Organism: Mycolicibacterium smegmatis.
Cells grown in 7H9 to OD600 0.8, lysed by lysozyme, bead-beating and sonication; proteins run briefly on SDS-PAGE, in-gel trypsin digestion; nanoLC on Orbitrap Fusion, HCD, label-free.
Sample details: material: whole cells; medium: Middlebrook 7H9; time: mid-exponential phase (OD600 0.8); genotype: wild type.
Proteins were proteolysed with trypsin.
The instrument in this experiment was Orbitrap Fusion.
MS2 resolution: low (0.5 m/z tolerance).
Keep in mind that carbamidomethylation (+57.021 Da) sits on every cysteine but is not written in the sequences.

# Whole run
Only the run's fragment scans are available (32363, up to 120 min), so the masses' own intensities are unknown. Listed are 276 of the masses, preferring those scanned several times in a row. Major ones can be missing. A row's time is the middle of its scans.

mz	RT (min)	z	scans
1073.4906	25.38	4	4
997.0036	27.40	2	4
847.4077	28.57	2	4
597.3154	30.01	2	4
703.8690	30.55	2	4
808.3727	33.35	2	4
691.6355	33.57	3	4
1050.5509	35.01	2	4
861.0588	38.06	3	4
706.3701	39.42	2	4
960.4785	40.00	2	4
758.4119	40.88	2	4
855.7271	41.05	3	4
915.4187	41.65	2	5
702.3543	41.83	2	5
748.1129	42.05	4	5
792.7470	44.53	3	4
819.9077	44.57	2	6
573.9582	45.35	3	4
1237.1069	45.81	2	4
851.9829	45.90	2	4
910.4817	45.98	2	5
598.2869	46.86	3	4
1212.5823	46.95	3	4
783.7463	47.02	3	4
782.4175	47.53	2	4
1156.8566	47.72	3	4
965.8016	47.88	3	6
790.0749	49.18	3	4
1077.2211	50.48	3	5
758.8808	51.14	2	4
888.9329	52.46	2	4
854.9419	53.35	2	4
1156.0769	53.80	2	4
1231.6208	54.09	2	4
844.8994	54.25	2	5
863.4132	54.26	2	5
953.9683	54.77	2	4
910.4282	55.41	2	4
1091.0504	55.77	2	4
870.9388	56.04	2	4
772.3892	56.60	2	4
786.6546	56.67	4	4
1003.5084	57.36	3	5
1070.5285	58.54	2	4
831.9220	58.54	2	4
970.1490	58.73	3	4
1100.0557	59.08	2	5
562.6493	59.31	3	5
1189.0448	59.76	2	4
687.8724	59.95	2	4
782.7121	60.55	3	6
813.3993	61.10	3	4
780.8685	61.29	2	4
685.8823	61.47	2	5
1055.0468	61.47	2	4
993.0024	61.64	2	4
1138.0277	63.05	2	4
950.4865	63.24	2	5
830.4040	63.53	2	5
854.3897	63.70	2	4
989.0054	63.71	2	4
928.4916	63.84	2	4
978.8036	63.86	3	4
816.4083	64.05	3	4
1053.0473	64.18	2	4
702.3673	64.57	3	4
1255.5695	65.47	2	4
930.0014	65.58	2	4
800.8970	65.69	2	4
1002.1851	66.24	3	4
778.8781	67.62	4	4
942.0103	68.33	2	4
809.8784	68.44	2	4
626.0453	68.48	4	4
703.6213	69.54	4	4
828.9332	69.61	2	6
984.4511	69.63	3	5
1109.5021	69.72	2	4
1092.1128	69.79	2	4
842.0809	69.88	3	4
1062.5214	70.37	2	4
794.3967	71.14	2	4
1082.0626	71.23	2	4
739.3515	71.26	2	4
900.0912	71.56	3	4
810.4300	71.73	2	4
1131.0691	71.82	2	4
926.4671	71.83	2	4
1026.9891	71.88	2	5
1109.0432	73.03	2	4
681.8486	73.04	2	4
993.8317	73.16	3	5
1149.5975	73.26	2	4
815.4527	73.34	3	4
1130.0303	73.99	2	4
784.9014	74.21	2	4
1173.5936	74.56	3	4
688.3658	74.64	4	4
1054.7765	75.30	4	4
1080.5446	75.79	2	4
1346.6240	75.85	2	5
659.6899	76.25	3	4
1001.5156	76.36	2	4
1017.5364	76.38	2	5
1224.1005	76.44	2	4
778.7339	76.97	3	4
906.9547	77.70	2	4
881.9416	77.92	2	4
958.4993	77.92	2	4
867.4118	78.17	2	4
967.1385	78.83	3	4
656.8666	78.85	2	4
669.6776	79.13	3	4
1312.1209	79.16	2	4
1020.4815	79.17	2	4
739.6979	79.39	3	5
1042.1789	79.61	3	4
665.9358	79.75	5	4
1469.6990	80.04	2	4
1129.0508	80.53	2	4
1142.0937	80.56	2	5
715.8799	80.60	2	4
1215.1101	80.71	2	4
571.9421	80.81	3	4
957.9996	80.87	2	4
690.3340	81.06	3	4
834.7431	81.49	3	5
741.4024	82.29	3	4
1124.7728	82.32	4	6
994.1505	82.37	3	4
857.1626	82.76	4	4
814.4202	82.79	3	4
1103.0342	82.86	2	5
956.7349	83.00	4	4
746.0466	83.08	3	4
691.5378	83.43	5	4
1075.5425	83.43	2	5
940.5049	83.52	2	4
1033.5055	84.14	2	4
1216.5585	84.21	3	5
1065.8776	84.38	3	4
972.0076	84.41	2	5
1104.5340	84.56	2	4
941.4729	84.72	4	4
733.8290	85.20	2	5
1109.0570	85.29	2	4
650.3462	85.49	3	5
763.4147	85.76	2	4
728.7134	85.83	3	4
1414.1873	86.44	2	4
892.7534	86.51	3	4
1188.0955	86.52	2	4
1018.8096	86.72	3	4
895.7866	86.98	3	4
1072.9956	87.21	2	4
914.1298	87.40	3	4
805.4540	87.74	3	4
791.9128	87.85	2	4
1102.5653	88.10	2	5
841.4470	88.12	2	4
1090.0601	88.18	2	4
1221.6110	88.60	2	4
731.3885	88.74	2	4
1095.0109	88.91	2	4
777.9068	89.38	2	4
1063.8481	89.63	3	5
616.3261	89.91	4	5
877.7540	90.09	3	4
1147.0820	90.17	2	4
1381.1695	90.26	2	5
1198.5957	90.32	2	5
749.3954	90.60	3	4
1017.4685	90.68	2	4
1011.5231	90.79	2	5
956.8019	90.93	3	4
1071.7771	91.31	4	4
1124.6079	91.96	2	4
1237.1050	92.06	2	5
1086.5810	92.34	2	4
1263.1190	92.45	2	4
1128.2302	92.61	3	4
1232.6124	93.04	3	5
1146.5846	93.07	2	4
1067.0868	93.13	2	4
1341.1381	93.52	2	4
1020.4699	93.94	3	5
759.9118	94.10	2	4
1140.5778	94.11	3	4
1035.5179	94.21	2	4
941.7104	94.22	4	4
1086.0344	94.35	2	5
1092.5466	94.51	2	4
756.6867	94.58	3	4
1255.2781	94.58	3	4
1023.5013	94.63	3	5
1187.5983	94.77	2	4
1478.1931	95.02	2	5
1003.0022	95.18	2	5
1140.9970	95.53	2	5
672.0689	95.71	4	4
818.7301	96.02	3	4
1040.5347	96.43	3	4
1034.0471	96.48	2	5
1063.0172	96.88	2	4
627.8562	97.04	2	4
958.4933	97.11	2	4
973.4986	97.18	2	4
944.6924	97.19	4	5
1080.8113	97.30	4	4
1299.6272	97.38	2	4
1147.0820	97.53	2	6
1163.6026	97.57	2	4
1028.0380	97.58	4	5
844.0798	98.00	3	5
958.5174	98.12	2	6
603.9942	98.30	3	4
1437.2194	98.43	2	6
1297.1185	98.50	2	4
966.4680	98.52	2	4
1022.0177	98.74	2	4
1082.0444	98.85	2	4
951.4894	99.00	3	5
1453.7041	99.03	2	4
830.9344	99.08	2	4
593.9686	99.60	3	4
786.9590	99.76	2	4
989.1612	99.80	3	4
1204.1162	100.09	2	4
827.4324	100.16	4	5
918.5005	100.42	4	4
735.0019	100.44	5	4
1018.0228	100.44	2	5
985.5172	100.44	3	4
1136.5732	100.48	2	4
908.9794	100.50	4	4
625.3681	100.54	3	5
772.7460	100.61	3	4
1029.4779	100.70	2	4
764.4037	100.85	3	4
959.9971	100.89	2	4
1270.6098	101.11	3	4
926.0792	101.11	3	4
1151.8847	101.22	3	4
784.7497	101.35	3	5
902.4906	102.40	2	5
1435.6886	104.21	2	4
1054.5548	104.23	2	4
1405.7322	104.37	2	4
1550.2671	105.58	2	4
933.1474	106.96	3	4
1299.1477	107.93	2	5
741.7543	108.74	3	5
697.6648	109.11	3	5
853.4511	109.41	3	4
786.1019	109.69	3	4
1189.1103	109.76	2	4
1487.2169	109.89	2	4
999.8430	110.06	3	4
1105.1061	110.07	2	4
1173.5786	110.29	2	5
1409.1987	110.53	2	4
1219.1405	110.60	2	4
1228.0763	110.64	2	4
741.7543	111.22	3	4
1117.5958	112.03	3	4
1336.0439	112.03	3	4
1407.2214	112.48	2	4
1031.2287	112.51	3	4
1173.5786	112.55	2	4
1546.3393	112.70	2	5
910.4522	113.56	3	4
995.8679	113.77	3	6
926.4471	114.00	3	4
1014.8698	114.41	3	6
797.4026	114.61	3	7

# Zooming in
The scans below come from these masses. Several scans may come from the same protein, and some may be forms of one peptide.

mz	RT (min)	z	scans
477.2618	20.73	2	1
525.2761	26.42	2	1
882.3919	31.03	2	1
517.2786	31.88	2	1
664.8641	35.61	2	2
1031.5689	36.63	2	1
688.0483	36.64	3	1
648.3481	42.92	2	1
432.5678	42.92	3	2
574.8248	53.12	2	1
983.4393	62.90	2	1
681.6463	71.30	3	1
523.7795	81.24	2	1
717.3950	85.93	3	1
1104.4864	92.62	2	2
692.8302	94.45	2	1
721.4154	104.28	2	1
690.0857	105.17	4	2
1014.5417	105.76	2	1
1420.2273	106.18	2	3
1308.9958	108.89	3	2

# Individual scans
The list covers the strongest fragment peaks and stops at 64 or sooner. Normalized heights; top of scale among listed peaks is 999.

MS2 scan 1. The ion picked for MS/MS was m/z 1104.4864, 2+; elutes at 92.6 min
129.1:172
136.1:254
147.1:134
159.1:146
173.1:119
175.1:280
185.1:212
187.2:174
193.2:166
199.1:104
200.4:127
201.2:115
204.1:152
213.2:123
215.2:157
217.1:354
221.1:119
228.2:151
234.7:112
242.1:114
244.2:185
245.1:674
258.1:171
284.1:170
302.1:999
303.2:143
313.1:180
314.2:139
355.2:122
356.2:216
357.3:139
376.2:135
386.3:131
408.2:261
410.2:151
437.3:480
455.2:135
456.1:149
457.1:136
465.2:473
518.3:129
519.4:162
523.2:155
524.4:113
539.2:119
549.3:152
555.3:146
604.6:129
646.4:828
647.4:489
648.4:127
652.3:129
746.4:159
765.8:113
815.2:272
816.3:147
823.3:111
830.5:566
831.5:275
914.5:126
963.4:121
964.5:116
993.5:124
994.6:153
Matches:
- DEGYVPFYDEYPEEVTAGK (prob. 99%)
Assignments: 129.1 = y1-H2O; 136.1 = immonium Y; 147.1 = y1; 187.2 = y2-NH3; 204.1 = y2; 217.1 = a2; 245.1 = b2; 284.1 = b3-H2O; 302.1 = b3; 376.2 = y4; 437.3 = a4; 465.2 = b4; 830.5 = y8; 831.5 = y8 M+1; 993.5 = y9

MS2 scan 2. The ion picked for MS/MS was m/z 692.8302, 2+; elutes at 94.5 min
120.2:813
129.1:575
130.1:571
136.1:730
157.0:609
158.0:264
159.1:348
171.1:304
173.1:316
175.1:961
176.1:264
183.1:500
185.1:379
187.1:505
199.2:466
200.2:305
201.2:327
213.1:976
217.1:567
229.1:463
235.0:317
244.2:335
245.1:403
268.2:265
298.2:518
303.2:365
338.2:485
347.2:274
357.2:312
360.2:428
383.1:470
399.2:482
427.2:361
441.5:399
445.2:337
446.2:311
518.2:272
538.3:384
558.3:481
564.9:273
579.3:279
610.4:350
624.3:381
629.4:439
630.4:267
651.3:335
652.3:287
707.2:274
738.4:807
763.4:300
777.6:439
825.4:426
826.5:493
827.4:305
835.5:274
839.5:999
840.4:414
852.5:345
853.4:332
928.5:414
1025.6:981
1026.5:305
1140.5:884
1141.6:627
Matches:
- FPDWTSLAEYR (prob. 99%)
Assignments: 136.1 = immonium Y; 159.1 = immonium W; 175.1 = y1; 217.1 = a2; 245.1 = b2; 338.2 = y2; 360.2 = b3; 518.2 = a4; 538.3 = y4; 651.3 = y5; 738.4 = y6; 839.5 = y7; 840.4 = y7 M+1; 1025.6 = y8; 1026.5 = y8 M+1; 1140.5 = y9; 1141.6 = y9 M+1

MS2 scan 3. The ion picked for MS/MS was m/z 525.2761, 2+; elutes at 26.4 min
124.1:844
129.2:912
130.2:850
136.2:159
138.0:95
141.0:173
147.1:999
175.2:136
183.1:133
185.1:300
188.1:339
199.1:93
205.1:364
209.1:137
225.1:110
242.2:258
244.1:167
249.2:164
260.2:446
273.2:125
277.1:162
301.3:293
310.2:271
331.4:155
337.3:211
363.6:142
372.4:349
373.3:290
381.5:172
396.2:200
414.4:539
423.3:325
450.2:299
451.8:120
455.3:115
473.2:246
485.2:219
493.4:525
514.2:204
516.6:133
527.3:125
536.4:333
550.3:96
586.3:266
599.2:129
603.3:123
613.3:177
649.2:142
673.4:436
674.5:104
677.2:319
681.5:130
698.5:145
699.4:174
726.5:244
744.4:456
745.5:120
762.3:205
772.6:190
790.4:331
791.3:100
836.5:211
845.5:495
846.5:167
Matches:
- GM(+15.99)TAHYLLK (prob. 99%)
Assignments: 129.2 = y1-H2O; 136.2 = immonium Y; 147.1 = y1; 205.1 = b2; 242.2 = y2-H2O; 260.2 = y2; 337.3 = y5++; 373.3 = y3; 423.3 = y7++; 514.2 = b5; 536.4 = y4; 673.4 = y5; 674.5 = y5 M+1; 677.2 = b6; 744.4 = y6; 745.5 = y6 M+1; 790.4 = b7; 791.3 = b7 M+1; 845.5 = y7; 846.5 = y7 M+1

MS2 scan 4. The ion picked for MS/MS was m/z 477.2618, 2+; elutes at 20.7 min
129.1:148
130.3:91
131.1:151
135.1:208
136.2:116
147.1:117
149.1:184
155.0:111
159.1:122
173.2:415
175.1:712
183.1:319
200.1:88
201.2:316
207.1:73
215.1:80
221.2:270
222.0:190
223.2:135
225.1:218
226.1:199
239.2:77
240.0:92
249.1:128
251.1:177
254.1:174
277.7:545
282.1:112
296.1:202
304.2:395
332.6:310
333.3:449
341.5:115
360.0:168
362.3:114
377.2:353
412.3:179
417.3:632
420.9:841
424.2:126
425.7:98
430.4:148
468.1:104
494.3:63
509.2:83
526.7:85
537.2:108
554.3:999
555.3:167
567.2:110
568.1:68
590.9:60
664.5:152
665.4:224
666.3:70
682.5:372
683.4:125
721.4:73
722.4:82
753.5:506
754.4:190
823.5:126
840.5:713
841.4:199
Matches:
- LSAQHIER (prob. 99%)
Assignments: 173.2 = a2; 175.1 = y1; 183.1 = b2-H2O; 201.2 = b2; 277.7 = y4++; 304.2 = y2; 377.2 = y6++; 417.3 = y3; 420.9 = y7++; 554.3 = y4; 555.3 = y4 M+1; 665.4 = y5-NH3; 666.3 = y5-NH3 M+1; 682.5 = y5; 683.4 = y5 M+1; 753.5 = y6; 754.4 = y6 M+1; 823.5 = y7-NH3; 840.5 = y7; 841.4 = y7 M+1

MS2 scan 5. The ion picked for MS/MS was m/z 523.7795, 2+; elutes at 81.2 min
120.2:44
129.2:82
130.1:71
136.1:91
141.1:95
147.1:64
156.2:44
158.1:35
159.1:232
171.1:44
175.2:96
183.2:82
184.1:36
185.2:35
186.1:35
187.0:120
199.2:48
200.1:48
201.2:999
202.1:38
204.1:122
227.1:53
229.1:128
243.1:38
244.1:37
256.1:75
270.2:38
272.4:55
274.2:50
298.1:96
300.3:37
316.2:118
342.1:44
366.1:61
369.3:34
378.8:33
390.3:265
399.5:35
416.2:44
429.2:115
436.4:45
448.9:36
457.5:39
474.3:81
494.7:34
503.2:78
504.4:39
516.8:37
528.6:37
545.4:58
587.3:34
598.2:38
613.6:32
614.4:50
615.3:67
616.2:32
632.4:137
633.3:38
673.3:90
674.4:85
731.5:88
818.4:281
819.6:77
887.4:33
Matches:
- DLSVELWGK (prob. 99%)
Assignments: 129.2 = y1-H2O; 147.1 = y1; 159.1 = immonium W; 186.1 = y2-H2O; 187.0 = y2-NH3; 201.2 = a2; 204.1 = y2; 229.1 = b2; 298.1 = b3-H2O; 316.2 = b3; 390.3 = y3; 503.2 = y4; 614.4 = y5-H2O; 615.3 = y5-NH3; 616.2 = y5-NH3 M+1; 632.4 = y5; 633.3 = y5 M+1; 731.5 = y6; 818.4 = y7; 819.6 = y7 M+1

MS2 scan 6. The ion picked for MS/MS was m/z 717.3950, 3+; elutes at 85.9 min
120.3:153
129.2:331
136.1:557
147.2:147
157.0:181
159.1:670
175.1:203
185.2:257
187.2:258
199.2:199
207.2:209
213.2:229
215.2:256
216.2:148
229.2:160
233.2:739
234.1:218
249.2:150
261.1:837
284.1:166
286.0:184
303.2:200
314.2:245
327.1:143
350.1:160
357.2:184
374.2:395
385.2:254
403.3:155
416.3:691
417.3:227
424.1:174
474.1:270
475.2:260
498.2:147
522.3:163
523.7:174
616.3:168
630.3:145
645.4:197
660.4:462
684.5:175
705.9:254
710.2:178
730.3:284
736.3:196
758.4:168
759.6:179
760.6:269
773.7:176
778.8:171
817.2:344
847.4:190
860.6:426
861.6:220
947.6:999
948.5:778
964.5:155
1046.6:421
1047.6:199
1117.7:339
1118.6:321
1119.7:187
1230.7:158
Matches:
- TGVPYITSTLAVSSLEDIRK (prob. 99%)
Assignments: 129.2 = y1-H2O; 136.1 = immonium Y; 147.2 = y1; 159.1 = b2; 303.2 = y2; 416.3 = y3; 417.3 = y3 M+1; 660.4 = y5; 710.2 = y13++; 760.6 = y14++; 817.2 = y15++; 860.6 = y7; 861.6 = y7 M+1; 947.6 = y8; 1046.6 = y9; 1047.6 = y9 M+1; 1117.7 = y10; 1230.7 = y11

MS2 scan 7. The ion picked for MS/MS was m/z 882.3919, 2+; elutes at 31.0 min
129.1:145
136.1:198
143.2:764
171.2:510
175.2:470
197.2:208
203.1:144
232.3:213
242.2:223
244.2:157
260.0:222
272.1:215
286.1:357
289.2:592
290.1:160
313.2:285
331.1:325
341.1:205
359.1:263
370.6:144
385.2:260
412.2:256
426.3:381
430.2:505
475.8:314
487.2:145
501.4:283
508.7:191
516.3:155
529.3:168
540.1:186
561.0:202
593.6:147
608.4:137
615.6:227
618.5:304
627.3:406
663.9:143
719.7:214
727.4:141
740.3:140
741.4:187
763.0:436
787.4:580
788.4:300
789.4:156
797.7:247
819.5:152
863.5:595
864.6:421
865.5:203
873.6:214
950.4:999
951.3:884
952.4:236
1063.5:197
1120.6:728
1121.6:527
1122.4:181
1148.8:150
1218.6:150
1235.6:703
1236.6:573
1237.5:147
Matches:
- AVDSGVDGIYCSNHGGR (prob. 99%)
Assignments: 136.1 = immonium Y; 143.2 = a2; 171.2 = b2; 175.2 = y1; 232.3 = y2; 272.1 = y3-NH3; 286.1 = b3; 289.2 = y3; 412.2 = b5-H2O; 426.3 = y4; 430.2 = b5; 475.8 = y8++; 501.4 = a6; 529.3 = b6; 561.0 = y10++; 618.5 = y11++; 627.3 = y6; 787.4 = y7; 788.4 = y7 M+1; 873.6 = parent-H2O++; 950.4 = y8; 1063.5 = y9; 1120.6 = y10; 1121.6 = y10 M+1; 1235.6 = y11; 1236.6 = y11 M+1

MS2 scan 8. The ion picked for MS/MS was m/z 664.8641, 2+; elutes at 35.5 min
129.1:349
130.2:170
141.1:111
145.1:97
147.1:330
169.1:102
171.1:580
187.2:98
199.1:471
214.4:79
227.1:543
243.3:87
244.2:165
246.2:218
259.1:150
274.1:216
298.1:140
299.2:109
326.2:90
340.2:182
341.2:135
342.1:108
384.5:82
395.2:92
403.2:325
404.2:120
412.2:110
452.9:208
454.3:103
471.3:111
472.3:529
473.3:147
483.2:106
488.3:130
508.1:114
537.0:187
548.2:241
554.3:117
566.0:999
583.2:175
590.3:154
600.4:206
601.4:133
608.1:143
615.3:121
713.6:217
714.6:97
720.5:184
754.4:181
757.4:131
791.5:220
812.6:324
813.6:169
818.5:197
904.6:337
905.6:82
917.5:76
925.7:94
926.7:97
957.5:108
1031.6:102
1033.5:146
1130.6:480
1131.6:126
Matches:
- VVPELAHTSTFK (prob. 99%)
Assignments: 129.1 = y1-H2O; 147.1 = y1; 171.1 = a2; 199.1 = b2; 395.2 = y3; 452.9 = y8++; 566.0 = y10++; 583.2 = y5; 720.5 = y6; 791.5 = y7; 904.6 = y8; 905.6 = y8 M+1; 917.5 = b9-NH3; 1033.5 = y9; 1130.6 = y10; 1131.6 = y10 M+1

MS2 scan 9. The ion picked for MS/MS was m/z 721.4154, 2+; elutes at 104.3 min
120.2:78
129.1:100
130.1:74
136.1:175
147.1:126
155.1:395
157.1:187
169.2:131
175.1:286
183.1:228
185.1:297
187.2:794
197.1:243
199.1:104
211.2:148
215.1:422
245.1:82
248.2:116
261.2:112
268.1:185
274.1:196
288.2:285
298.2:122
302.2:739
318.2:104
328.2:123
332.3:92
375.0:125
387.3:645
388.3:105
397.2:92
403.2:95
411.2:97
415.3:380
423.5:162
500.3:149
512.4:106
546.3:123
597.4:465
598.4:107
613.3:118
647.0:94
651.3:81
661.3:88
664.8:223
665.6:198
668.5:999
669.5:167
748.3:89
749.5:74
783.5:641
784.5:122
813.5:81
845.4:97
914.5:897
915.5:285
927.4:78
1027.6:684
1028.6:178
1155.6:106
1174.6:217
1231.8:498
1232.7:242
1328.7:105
Matches:
- LPGFLMDAPVILR (prob. 99%)
Assignments: 120.2 = immonium F; 157.1 = y1-H2O; 175.1 = y1; 183.1 = a2; 211.2 = b2; 268.1 = b3; 288.2 = y2; 387.3 = a4; 397.2 = b4-H2O; 415.3 = b4; 500.3 = y4 or a5; 597.4 = y5; 598.4 = y5 M+1; 664.8 = y12++; 668.5 = y6; 669.5 = y6 M+1; 783.5 = y7; 784.5 = y7 M+1; 845.4 = b8; 914.5 = y8; 915.5 = y8 M+1; 1027.6 = y9; 1028.6 = y9 M+1; 1174.6 = y10; 1231.8 = y11; 1232.7 = y11 M+1; 1328.7 = y12

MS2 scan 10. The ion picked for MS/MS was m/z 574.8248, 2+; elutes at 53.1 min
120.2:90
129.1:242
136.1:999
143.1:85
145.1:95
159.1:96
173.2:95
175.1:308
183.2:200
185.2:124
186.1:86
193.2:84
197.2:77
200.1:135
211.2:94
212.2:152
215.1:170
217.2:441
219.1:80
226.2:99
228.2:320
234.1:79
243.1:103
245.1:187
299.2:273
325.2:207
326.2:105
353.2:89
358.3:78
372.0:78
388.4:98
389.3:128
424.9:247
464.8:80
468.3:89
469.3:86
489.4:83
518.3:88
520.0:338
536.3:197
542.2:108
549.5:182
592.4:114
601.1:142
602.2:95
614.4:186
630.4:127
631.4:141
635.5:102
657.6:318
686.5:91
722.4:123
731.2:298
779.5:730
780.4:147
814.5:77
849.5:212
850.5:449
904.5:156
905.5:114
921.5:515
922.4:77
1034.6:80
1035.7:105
Matches:
- LNAAGSVFLTR (prob. 99%)
Assignments: 120.2 = immonium F; 175.1 = y1; 200.1 = a2; 211.2 = b2-NH3; 228.2 = b2; 299.2 = b3; 353.2 = b4-NH3; 389.3 = y3; 518.3 = y10++ or y4-H2O; 536.3 = y4; 635.5 = y5; 722.4 = y6; 779.5 = y7; 780.4 = y7 M+1; 850.5 = y8; 904.5 = y9-NH3; 905.5 = y9-NH3 M+1; 921.5 = y9; 922.4 = y9 M+1; 1035.7 = y10

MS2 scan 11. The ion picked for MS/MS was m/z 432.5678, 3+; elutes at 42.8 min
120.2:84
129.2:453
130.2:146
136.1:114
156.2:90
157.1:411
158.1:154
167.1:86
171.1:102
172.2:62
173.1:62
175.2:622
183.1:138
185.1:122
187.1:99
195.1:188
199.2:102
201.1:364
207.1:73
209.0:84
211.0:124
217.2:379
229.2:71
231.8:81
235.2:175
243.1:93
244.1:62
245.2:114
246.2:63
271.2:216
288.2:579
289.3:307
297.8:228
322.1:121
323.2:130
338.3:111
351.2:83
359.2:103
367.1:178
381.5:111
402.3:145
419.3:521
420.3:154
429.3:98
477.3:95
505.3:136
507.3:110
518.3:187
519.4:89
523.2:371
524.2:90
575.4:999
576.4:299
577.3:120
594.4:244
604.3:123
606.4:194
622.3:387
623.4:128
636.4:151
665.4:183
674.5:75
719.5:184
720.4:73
Matches:
- GVGHGDVVGVMLR (prob. 99%)
Assignments: 129.2 = a2; 157.1 = b2; 175.2 = y1; 271.2 = y2-NH3; 288.2 = y2; 323.2 = a4; 351.2 = b4; 402.3 = y3-NH3; 419.3 = y3; 420.3 = y3 M+1; 518.3 = y4; 523.2 = b6; 524.2 = b6 M+1; 575.4 = y5; 576.4 = y5 M+1; 604.3 = b7-H2O; 622.3 = b7; 623.4 = b7 M+1; 674.5 = y6

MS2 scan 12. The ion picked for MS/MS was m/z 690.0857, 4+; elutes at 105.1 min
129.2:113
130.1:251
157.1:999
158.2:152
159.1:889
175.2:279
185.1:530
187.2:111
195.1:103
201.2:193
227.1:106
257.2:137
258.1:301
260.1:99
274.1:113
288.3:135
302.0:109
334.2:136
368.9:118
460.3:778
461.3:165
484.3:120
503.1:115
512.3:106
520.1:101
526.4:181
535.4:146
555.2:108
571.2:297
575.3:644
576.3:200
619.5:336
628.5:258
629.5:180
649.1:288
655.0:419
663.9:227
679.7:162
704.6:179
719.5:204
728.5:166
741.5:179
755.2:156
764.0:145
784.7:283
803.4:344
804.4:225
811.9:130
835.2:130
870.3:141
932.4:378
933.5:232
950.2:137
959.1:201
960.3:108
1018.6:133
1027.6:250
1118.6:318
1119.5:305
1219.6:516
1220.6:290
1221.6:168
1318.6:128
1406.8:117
Matches:
- LAADFWHGLFGHSVTWEDIDWVR (prob. 99%)
Assignments: 157.1 = a2 or y1-H2O; 159.1 = immonium W; 175.2 = y1; 185.1 = b2; 257.2 = y2-NH3; 274.1 = y2; 288.3 = y4++; 460.3 = y3; 461.3 = y3 M+1; 575.3 = y4; 576.3 = y4 M+1; 728.5 = b19+++; 803.4 = y6; 804.4 = y6 M+1; 932.4 = y7; 933.5 = y7 M+1; 950.2 = y16-H2O++; 959.1 = y16++; 1018.6 = y17-H2O++; 1027.6 = y17++; 1118.6 = y8; 1219.6 = y9; 1220.6 = y9 M+1; 1318.6 = y10

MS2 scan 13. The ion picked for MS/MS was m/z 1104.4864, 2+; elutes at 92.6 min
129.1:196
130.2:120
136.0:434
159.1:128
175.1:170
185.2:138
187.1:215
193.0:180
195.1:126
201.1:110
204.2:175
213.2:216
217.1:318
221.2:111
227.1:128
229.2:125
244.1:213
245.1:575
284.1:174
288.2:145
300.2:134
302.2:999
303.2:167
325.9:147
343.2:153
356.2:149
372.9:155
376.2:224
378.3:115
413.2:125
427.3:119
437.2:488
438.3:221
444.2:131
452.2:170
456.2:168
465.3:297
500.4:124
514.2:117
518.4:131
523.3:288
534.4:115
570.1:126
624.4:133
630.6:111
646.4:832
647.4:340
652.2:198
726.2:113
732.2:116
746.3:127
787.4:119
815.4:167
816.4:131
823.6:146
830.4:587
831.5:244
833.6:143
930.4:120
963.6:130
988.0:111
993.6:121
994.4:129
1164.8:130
The same precursor as scan 1 and at about the same time. Recurring here: that scan's b2, b3, b4, y2, y4, y8 and y9.
Matches:
- DEGYVPFYDEYPEEVTAGK (prob. 90%)
Assignments: 129.1 = y1-H2O; 136.0 = immonium Y; 187.1 = y2-NH3; 204.2 = y2; 217.1 = a2; 227.1 = b2-H2O; 245.1 = b2; 284.1 = b3-H2O; 302.2 = b3; 376.2 = y4; 437.2 = a4; 465.3 = b4; 830.4 = y8; 831.5 = y8 M+1; 993.6 = y9

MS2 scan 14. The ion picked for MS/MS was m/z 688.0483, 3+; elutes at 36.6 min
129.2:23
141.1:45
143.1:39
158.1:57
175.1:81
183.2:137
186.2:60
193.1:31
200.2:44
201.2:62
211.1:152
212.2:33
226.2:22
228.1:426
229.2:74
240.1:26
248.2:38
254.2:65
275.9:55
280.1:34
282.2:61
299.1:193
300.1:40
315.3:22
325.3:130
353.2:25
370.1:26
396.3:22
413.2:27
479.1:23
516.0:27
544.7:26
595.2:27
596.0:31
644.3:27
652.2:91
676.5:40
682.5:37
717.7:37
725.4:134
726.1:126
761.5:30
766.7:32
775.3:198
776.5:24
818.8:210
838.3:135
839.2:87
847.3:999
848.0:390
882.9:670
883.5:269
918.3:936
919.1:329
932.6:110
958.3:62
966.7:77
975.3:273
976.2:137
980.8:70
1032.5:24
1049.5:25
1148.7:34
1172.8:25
Relative to scan 10, this peptide measures about 913.49 Da heavier. Recurring here: scan 10's b2, b3 and y1.
Matches:
- LNAAGSVFLTRPTLAHHTR (prob. 99%)
Assignments: 158.1 = y1-NH3; 175.1 = y1; 200.2 = a2; 211.1 = b2-NH3; 228.1 = b2; 282.2 = b3-NH3; 299.1 = b3; 353.2 = b4-NH3; 370.1 = b4; 396.3 = y3-NH3; 413.2 = y3; 652.2 = y11++; 725.4 = y12++; 775.3 = y13++; 818.8 = y14++; 838.3 = y15-H2O++ or y15-NH3++; 847.3 = y15++; 882.9 = y16++; 918.3 = y17++; 932.6 = y8; 975.3 = y18++

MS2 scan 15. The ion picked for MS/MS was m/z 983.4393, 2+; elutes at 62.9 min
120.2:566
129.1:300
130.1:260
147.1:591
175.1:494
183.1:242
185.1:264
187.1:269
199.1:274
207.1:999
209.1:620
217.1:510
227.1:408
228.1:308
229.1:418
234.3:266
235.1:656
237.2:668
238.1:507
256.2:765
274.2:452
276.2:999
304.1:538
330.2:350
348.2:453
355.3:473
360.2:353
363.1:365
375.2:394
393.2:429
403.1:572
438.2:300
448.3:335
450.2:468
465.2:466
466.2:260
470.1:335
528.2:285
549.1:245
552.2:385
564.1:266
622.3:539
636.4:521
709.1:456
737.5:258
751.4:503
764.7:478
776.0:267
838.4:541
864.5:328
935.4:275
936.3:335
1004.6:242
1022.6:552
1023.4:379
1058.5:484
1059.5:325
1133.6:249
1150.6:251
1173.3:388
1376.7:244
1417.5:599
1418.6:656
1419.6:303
Matches:
- VSSFQPFDGYTDSSATEK (prob. 99%)
Assignments: 120.2 = immonium F; 129.1 = y1-H2O; 147.1 = y1; 187.1 = b2; 256.2 = b3-H2O; 274.2 = b3; 276.2 = y2; 393.2 = a4; 448.3 = y4; 549.1 = b5; 622.3 = y6; 737.5 = y7; 838.4 = y8; 1058.5 = y10; 1059.5 = y10 M+1; 1173.3 = y11; 1417.5 = y13; 1418.6 = y13 M+1

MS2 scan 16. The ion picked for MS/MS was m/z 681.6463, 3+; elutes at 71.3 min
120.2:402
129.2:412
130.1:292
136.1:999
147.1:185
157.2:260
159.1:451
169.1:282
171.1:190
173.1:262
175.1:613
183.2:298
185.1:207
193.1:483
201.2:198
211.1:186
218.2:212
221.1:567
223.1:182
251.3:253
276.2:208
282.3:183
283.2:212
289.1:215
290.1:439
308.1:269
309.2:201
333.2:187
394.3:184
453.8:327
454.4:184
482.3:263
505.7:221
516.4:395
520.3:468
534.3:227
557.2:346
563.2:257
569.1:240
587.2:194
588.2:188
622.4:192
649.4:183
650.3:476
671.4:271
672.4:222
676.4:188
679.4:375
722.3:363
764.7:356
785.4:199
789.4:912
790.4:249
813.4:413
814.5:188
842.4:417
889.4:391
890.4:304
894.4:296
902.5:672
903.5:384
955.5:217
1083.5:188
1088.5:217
Matches:
- HAGDTPAYFQLYYPEDR (prob. 99%)
Assignments: 120.2 = immonium F; 136.1 = immonium Y; 157.2 = y1-H2O; 175.1 = y1; 290.1 = y2; 482.3 = b5; 516.4 = y4; 650.3 = b7; 679.4 = y5; 764.7 = b13++; 813.4 = b8; 814.5 = b8 M+1; 842.4 = y6; 889.4 = y14++; 955.5 = y7; 1083.5 = y8; 1088.5 = b10

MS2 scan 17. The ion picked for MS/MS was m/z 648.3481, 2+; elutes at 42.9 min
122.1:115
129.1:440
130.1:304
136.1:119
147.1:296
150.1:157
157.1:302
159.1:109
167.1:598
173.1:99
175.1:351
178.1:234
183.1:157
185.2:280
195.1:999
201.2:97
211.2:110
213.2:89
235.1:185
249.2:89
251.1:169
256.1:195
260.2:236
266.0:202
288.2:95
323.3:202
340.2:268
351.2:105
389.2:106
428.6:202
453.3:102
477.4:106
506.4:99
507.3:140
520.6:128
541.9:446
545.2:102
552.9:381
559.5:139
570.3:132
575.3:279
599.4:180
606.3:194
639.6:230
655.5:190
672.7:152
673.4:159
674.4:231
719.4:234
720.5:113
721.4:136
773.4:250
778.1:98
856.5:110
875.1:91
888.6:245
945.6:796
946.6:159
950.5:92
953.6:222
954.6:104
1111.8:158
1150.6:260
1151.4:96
The same neutral mass as scan 11, in a different charge state and at about the same time. Recurring here: that scan's b2, b4, y1, y2, y5 and y6.
Matches:
- GVGHGDVVGVMLR (prob. 99%)
Assignments: 129.1 = a2; 157.1 = b2; 175.1 = y1; 288.2 = y2; 323.3 = a4; 351.2 = b4; 541.9 = y10++; 570.3 = y11++; 575.3 = y5; 639.6 = parent-H2O++; 674.4 = y6; 721.4 = b8; 773.4 = y7; 888.6 = y8; 945.6 = y9; 946.6 = y9 M+1

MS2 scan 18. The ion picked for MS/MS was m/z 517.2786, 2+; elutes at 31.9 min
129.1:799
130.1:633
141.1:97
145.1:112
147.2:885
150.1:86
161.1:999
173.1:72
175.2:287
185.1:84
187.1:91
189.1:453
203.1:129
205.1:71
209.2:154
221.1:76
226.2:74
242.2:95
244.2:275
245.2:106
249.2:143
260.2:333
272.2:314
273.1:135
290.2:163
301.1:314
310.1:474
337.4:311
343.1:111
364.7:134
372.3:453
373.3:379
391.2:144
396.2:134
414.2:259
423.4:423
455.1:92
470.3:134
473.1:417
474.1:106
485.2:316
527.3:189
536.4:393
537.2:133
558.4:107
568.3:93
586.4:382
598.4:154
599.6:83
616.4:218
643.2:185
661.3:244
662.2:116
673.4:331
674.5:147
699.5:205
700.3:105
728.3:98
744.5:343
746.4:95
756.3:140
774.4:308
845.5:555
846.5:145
Compared with scan 3, this peptide measures about 16.00 Da lighter. Shared peaks include that scan's y1, y2, y4, y5, y5++, y6, y7 and y7++. Moved by the same mass: scan 3's b2 to 189.1, b6 to 661.3, b7 to 774.4.
Matches:
- GMTAHYLLK (prob. 99%)
Assignments: 129.1 = y1-H2O; 147.2 = y1; 161.1 = a2; 189.1 = b2; 242.2 = y2-H2O; 260.2 = y2; 272.2 = b3-H2O; 290.2 = b3; 337.4 = y5++; 343.1 = b4-H2O; 423.4 = y7++; 536.4 = y4; 537.2 = y4 M+1; 643.2 = b6-H2O; 661.3 = b6; 662.2 = b6 M+1; 673.4 = y5; 674.5 = y5 M+1; 744.5 = y6; 746.4 = a7; 756.3 = b7-H2O; 774.4 = b7; 845.5 = y7; 846.5 = y7 M+1

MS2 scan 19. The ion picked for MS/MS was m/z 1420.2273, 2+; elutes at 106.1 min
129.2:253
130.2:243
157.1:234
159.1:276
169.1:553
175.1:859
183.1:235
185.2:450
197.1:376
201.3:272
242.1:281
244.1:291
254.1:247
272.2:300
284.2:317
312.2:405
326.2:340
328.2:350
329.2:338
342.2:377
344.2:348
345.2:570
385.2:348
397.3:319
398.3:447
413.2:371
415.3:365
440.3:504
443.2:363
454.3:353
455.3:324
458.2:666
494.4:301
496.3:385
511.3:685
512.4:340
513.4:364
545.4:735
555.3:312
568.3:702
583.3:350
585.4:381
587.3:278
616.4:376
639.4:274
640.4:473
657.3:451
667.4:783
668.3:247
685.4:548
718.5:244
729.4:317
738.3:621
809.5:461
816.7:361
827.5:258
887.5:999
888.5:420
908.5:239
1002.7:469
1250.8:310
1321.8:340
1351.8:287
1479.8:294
Matches:
- ELTGGAGVAAVYDGVGATTFDASLASLAVR (prob. 99%)
Assignments: 157.1 = y1-H2O; 175.1 = y1; 326.2 = b3-H2O; 344.2 = b3; 345.2 = y3; 440.3 = b5-H2O or y4-H2O; 458.2 = b5 or y4; 511.3 = b6-H2O; 545.4 = y5; 568.3 = b7-H2O; 616.4 = y6; 657.3 = a8; 667.4 = b8-H2O; 668.3 = b8-H2O M+1; 685.4 = b8; 729.4 = y7; 738.3 = b9-H2O; 827.5 = b10; 887.5 = y9; 888.5 = y9 M+1; 908.5 = b11-H2O; 1250.8 = y12; 1351.8 = y13; 1479.8 = y15

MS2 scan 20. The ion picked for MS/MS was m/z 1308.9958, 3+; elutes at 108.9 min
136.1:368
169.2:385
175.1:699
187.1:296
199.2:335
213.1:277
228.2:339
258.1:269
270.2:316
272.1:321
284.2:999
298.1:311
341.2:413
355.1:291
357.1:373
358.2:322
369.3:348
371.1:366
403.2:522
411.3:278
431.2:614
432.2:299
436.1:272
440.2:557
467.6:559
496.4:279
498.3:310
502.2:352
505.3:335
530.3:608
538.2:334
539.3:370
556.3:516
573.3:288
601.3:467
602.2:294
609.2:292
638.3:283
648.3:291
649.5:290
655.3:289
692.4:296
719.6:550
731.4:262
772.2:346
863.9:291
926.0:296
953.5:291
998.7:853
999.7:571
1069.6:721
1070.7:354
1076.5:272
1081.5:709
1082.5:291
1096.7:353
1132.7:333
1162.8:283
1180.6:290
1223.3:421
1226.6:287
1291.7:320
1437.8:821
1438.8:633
Matches:
- VVTANAVGAYADYCVAPADFVAYVPDGVAPEAVASALLK (prob. 90%)
Assignments: 136.1 = immonium Y; 187.1 = y3++; 199.2 = b2; 272.1 = a3; 371.1 = b4; 556.3 = b6; 638.3 = b7-NH3; 648.3 = b13++; 655.3 = b7; 998.7 = y10; 999.7 = y10 M+1; 1069.6 = y11; 1070.7 = y11 M+1; 1132.7 = b12; 1226.6 = y25-H2O++; 1437.8 = y15; 1438.8 = y15 M+1

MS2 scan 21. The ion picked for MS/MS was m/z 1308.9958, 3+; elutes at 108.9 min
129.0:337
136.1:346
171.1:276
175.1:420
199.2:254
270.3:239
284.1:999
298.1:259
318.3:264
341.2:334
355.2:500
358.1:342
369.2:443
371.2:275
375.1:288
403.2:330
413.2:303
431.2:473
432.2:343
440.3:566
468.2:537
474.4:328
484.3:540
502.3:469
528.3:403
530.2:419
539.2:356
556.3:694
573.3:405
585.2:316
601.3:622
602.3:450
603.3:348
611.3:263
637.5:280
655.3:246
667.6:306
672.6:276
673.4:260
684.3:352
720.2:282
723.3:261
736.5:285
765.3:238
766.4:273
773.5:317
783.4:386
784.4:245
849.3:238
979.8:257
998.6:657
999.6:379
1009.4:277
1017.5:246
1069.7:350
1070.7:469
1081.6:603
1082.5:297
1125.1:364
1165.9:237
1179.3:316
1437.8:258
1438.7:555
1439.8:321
Same precursor as scan 20 and at about the same time. Recurring here: that scan's b2, b4, b6, b7, y10, y11 and y15.
Matches:
- VVTANAVGAYADYCVAPADFVAYVPDGVAPEAVASALLK (prob. 90%)
Assignments: 129.0 = y1-H2O; 136.1 = immonium Y; 171.1 = a2; 199.2 = b2; 355.2 = y3-H2O; 371.2 = b4; 468.2 = b5-NH3; 556.3 = b6; 655.3 = b7; 766.4 = b9-NH3; 783.4 = b9; 784.4 = b9 M+1; 998.6 = y10; 999.6 = y10 M+1; 1009.4 = y20++; 1017.5 = b11; 1069.7 = y11; 1437.8 = y15

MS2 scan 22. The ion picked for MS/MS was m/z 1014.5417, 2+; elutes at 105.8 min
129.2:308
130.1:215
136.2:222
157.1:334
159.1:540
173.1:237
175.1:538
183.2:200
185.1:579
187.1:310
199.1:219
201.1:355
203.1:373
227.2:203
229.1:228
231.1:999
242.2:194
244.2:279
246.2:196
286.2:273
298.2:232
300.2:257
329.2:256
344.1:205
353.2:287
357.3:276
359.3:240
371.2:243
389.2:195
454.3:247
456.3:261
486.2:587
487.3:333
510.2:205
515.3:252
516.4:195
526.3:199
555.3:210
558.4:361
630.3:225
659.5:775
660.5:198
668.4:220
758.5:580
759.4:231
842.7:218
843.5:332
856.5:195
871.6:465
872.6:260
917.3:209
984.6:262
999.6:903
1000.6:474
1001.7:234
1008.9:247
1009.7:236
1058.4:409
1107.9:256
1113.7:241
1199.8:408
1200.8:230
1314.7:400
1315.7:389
Matches:
- TELPSWDSIQLVTAQLAR (prob. 99%)
Assignments: 157.1 = y1-H2O; 159.1 = immonium W; 175.1 = y1; 203.1 = a2; 229.1 = y2-NH3; 231.1 = b2; 246.2 = y2; 344.1 = b3; 359.3 = y3; 510.2 = b5-H2O; 558.4 = y5; 659.5 = y6; 660.5 = y6 M+1; 758.5 = y7; 759.4 = y7 M+1; 871.6 = y8; 872.6 = y8 M+1; 999.6 = y9; 1000.6 = y9 M+1; 1199.8 = y11; 1200.8 = y11 M+1; 1314.7 = y12; 1315.7 = y12 M+1

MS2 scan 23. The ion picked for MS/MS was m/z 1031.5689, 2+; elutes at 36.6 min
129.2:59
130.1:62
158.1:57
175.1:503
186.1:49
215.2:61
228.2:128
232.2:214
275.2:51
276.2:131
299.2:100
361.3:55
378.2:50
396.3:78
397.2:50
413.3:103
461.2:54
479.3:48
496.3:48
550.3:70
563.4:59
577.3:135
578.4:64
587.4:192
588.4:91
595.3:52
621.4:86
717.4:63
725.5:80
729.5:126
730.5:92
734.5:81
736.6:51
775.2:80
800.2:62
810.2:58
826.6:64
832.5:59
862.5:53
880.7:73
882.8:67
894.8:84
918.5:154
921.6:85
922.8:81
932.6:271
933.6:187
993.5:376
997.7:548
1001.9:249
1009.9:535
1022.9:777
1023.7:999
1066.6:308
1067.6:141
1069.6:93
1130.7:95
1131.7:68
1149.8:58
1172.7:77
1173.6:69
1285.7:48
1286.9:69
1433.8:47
The same neutral mass as scan 14, at another charge and at about the same time. The peaks in common include that scan's b3, y1, y3, y8, y12++, y13++, y16++ and y17++.
Matches:
- LNAAGSVFLTRPTLAHHTR (prob. 99%)
Assignments: 158.1 = y1-NH3; 175.1 = y1; 228.2 = b2; 276.2 = y2; 299.2 = b3; 396.3 = y3-NH3; 413.3 = y3; 496.3 = b6-H2O; 550.3 = y4; 621.4 = y5; 717.4 = y6-NH3; 725.5 = y12++; 734.5 = y6; 775.2 = y13++; 882.8 = y16++; 918.5 = y17++; 932.6 = y8; 933.6 = y8 M+1; 1022.9 = parent-H2O++; 1130.7 = b11; 1131.7 = b11 M+1; 1172.7 = y10-NH3; 1173.6 = y10-NH3 M+1; 1285.7 = y11-NH3

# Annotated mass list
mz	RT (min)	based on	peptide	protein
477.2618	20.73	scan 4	LSAQHIER	Ferredoxin-dependent glutamate synthase (A0R3U1)
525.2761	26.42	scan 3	GM(+15.99)TAHYLLK	Quinone oxidoreductase (A0QWY3)
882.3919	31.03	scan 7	AVDSGVDGIYCSNHGGR	L-lactate 2-monooxygenase (I7FNP4)
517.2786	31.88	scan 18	GMTAHYLLK	Quinone oxidoreductase (A0QWY3)
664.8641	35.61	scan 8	VVPELAHTSTFK	fadD6
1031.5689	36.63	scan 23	LNAAGSVFLTRPTLAHHTR	Quinone oxidoreductase (A0QWY3)
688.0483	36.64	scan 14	LNAAGSVFLTRPTLAHHTR	Quinone oxidoreductase (A0QWY3)
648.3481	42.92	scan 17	GVGHGDVVGVMLR	fadD6
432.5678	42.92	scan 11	GVGHGDVVGVMLR	fadD6
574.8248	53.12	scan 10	LNAAGSVFLTR	Quinone oxidoreductase (A0QWY3)
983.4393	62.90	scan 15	VSSFQPFDGYTDSSATEK	fadD6
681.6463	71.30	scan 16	HAGDTPAYFQLYYPEDR	L-lactate 2-monooxygenase (I7FNP4)
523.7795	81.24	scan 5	DLSVELWGK	L-lactate 2-monooxygenase (I7FNP4)
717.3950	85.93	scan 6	TGVPYITSTLAVSSLEDIRK	L-lactate 2-monooxygenase (I7FNP4)
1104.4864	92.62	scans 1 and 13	DEGYVPFYDEYPEEVTAGK	fadD6
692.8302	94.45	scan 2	FPDWTSLAEYR	Ferredoxin-dependent glutamate synthase (A0R3U1)
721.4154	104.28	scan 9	LPGFLMDAPVILR	fadD6
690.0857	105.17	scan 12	LAADFWHGLFGHSVTWEDIDWVR	L-lactate 2-monooxygenase (I7FNP4)
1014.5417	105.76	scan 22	TELPSWDSIQLVTAQLAR	Ferredoxin-dependent glutamate synthase (A0R3U1)
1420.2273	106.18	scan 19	ELTGGAGVAAVYDGVGATTFDASLASLAVR	Quinone oxidoreductase (A0QWY3)
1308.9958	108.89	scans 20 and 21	VVTANAVGAYADYCVAPADFVAYVPDGVAPEAVASALLK	Quinone oxidoreductase (A0QWY3)

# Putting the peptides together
- Scans 1, 8, 9, 11, 13, 15 and 17: 5 peptides of Fatty-acid-CoA ligase FadD6 (fadD6, I7GER0). These scans cover residues 20-32, 92-104, 402-419, 533-544 and 570-588 of its 592 residues.
- Scans 2, 4 and 22: 3 peptides of Ferredoxin-dependent glutamate synthase (MSMEG_5594, A0R3U1). These scans cover residues 169-186, 327-337 and 356-363 of its 542 residues.
- Scans 3, 10, 14, 18, 19, 20, 21 and 23: 5 peptides of Quinone oxidoreductase (MSMEG_3106, A0QWY3). These scans cover residues 99-146, 220-249 and 270-288 of its 342 residues.
- Scans 5, 6, 7, 12 and 16: 5 peptides of L-lactate 2-monooxygenase (MSMEI_3870, I7FNP4). These scans cover residues 80-88, 122-158, 235-257 and 278-294 of its 394 residues.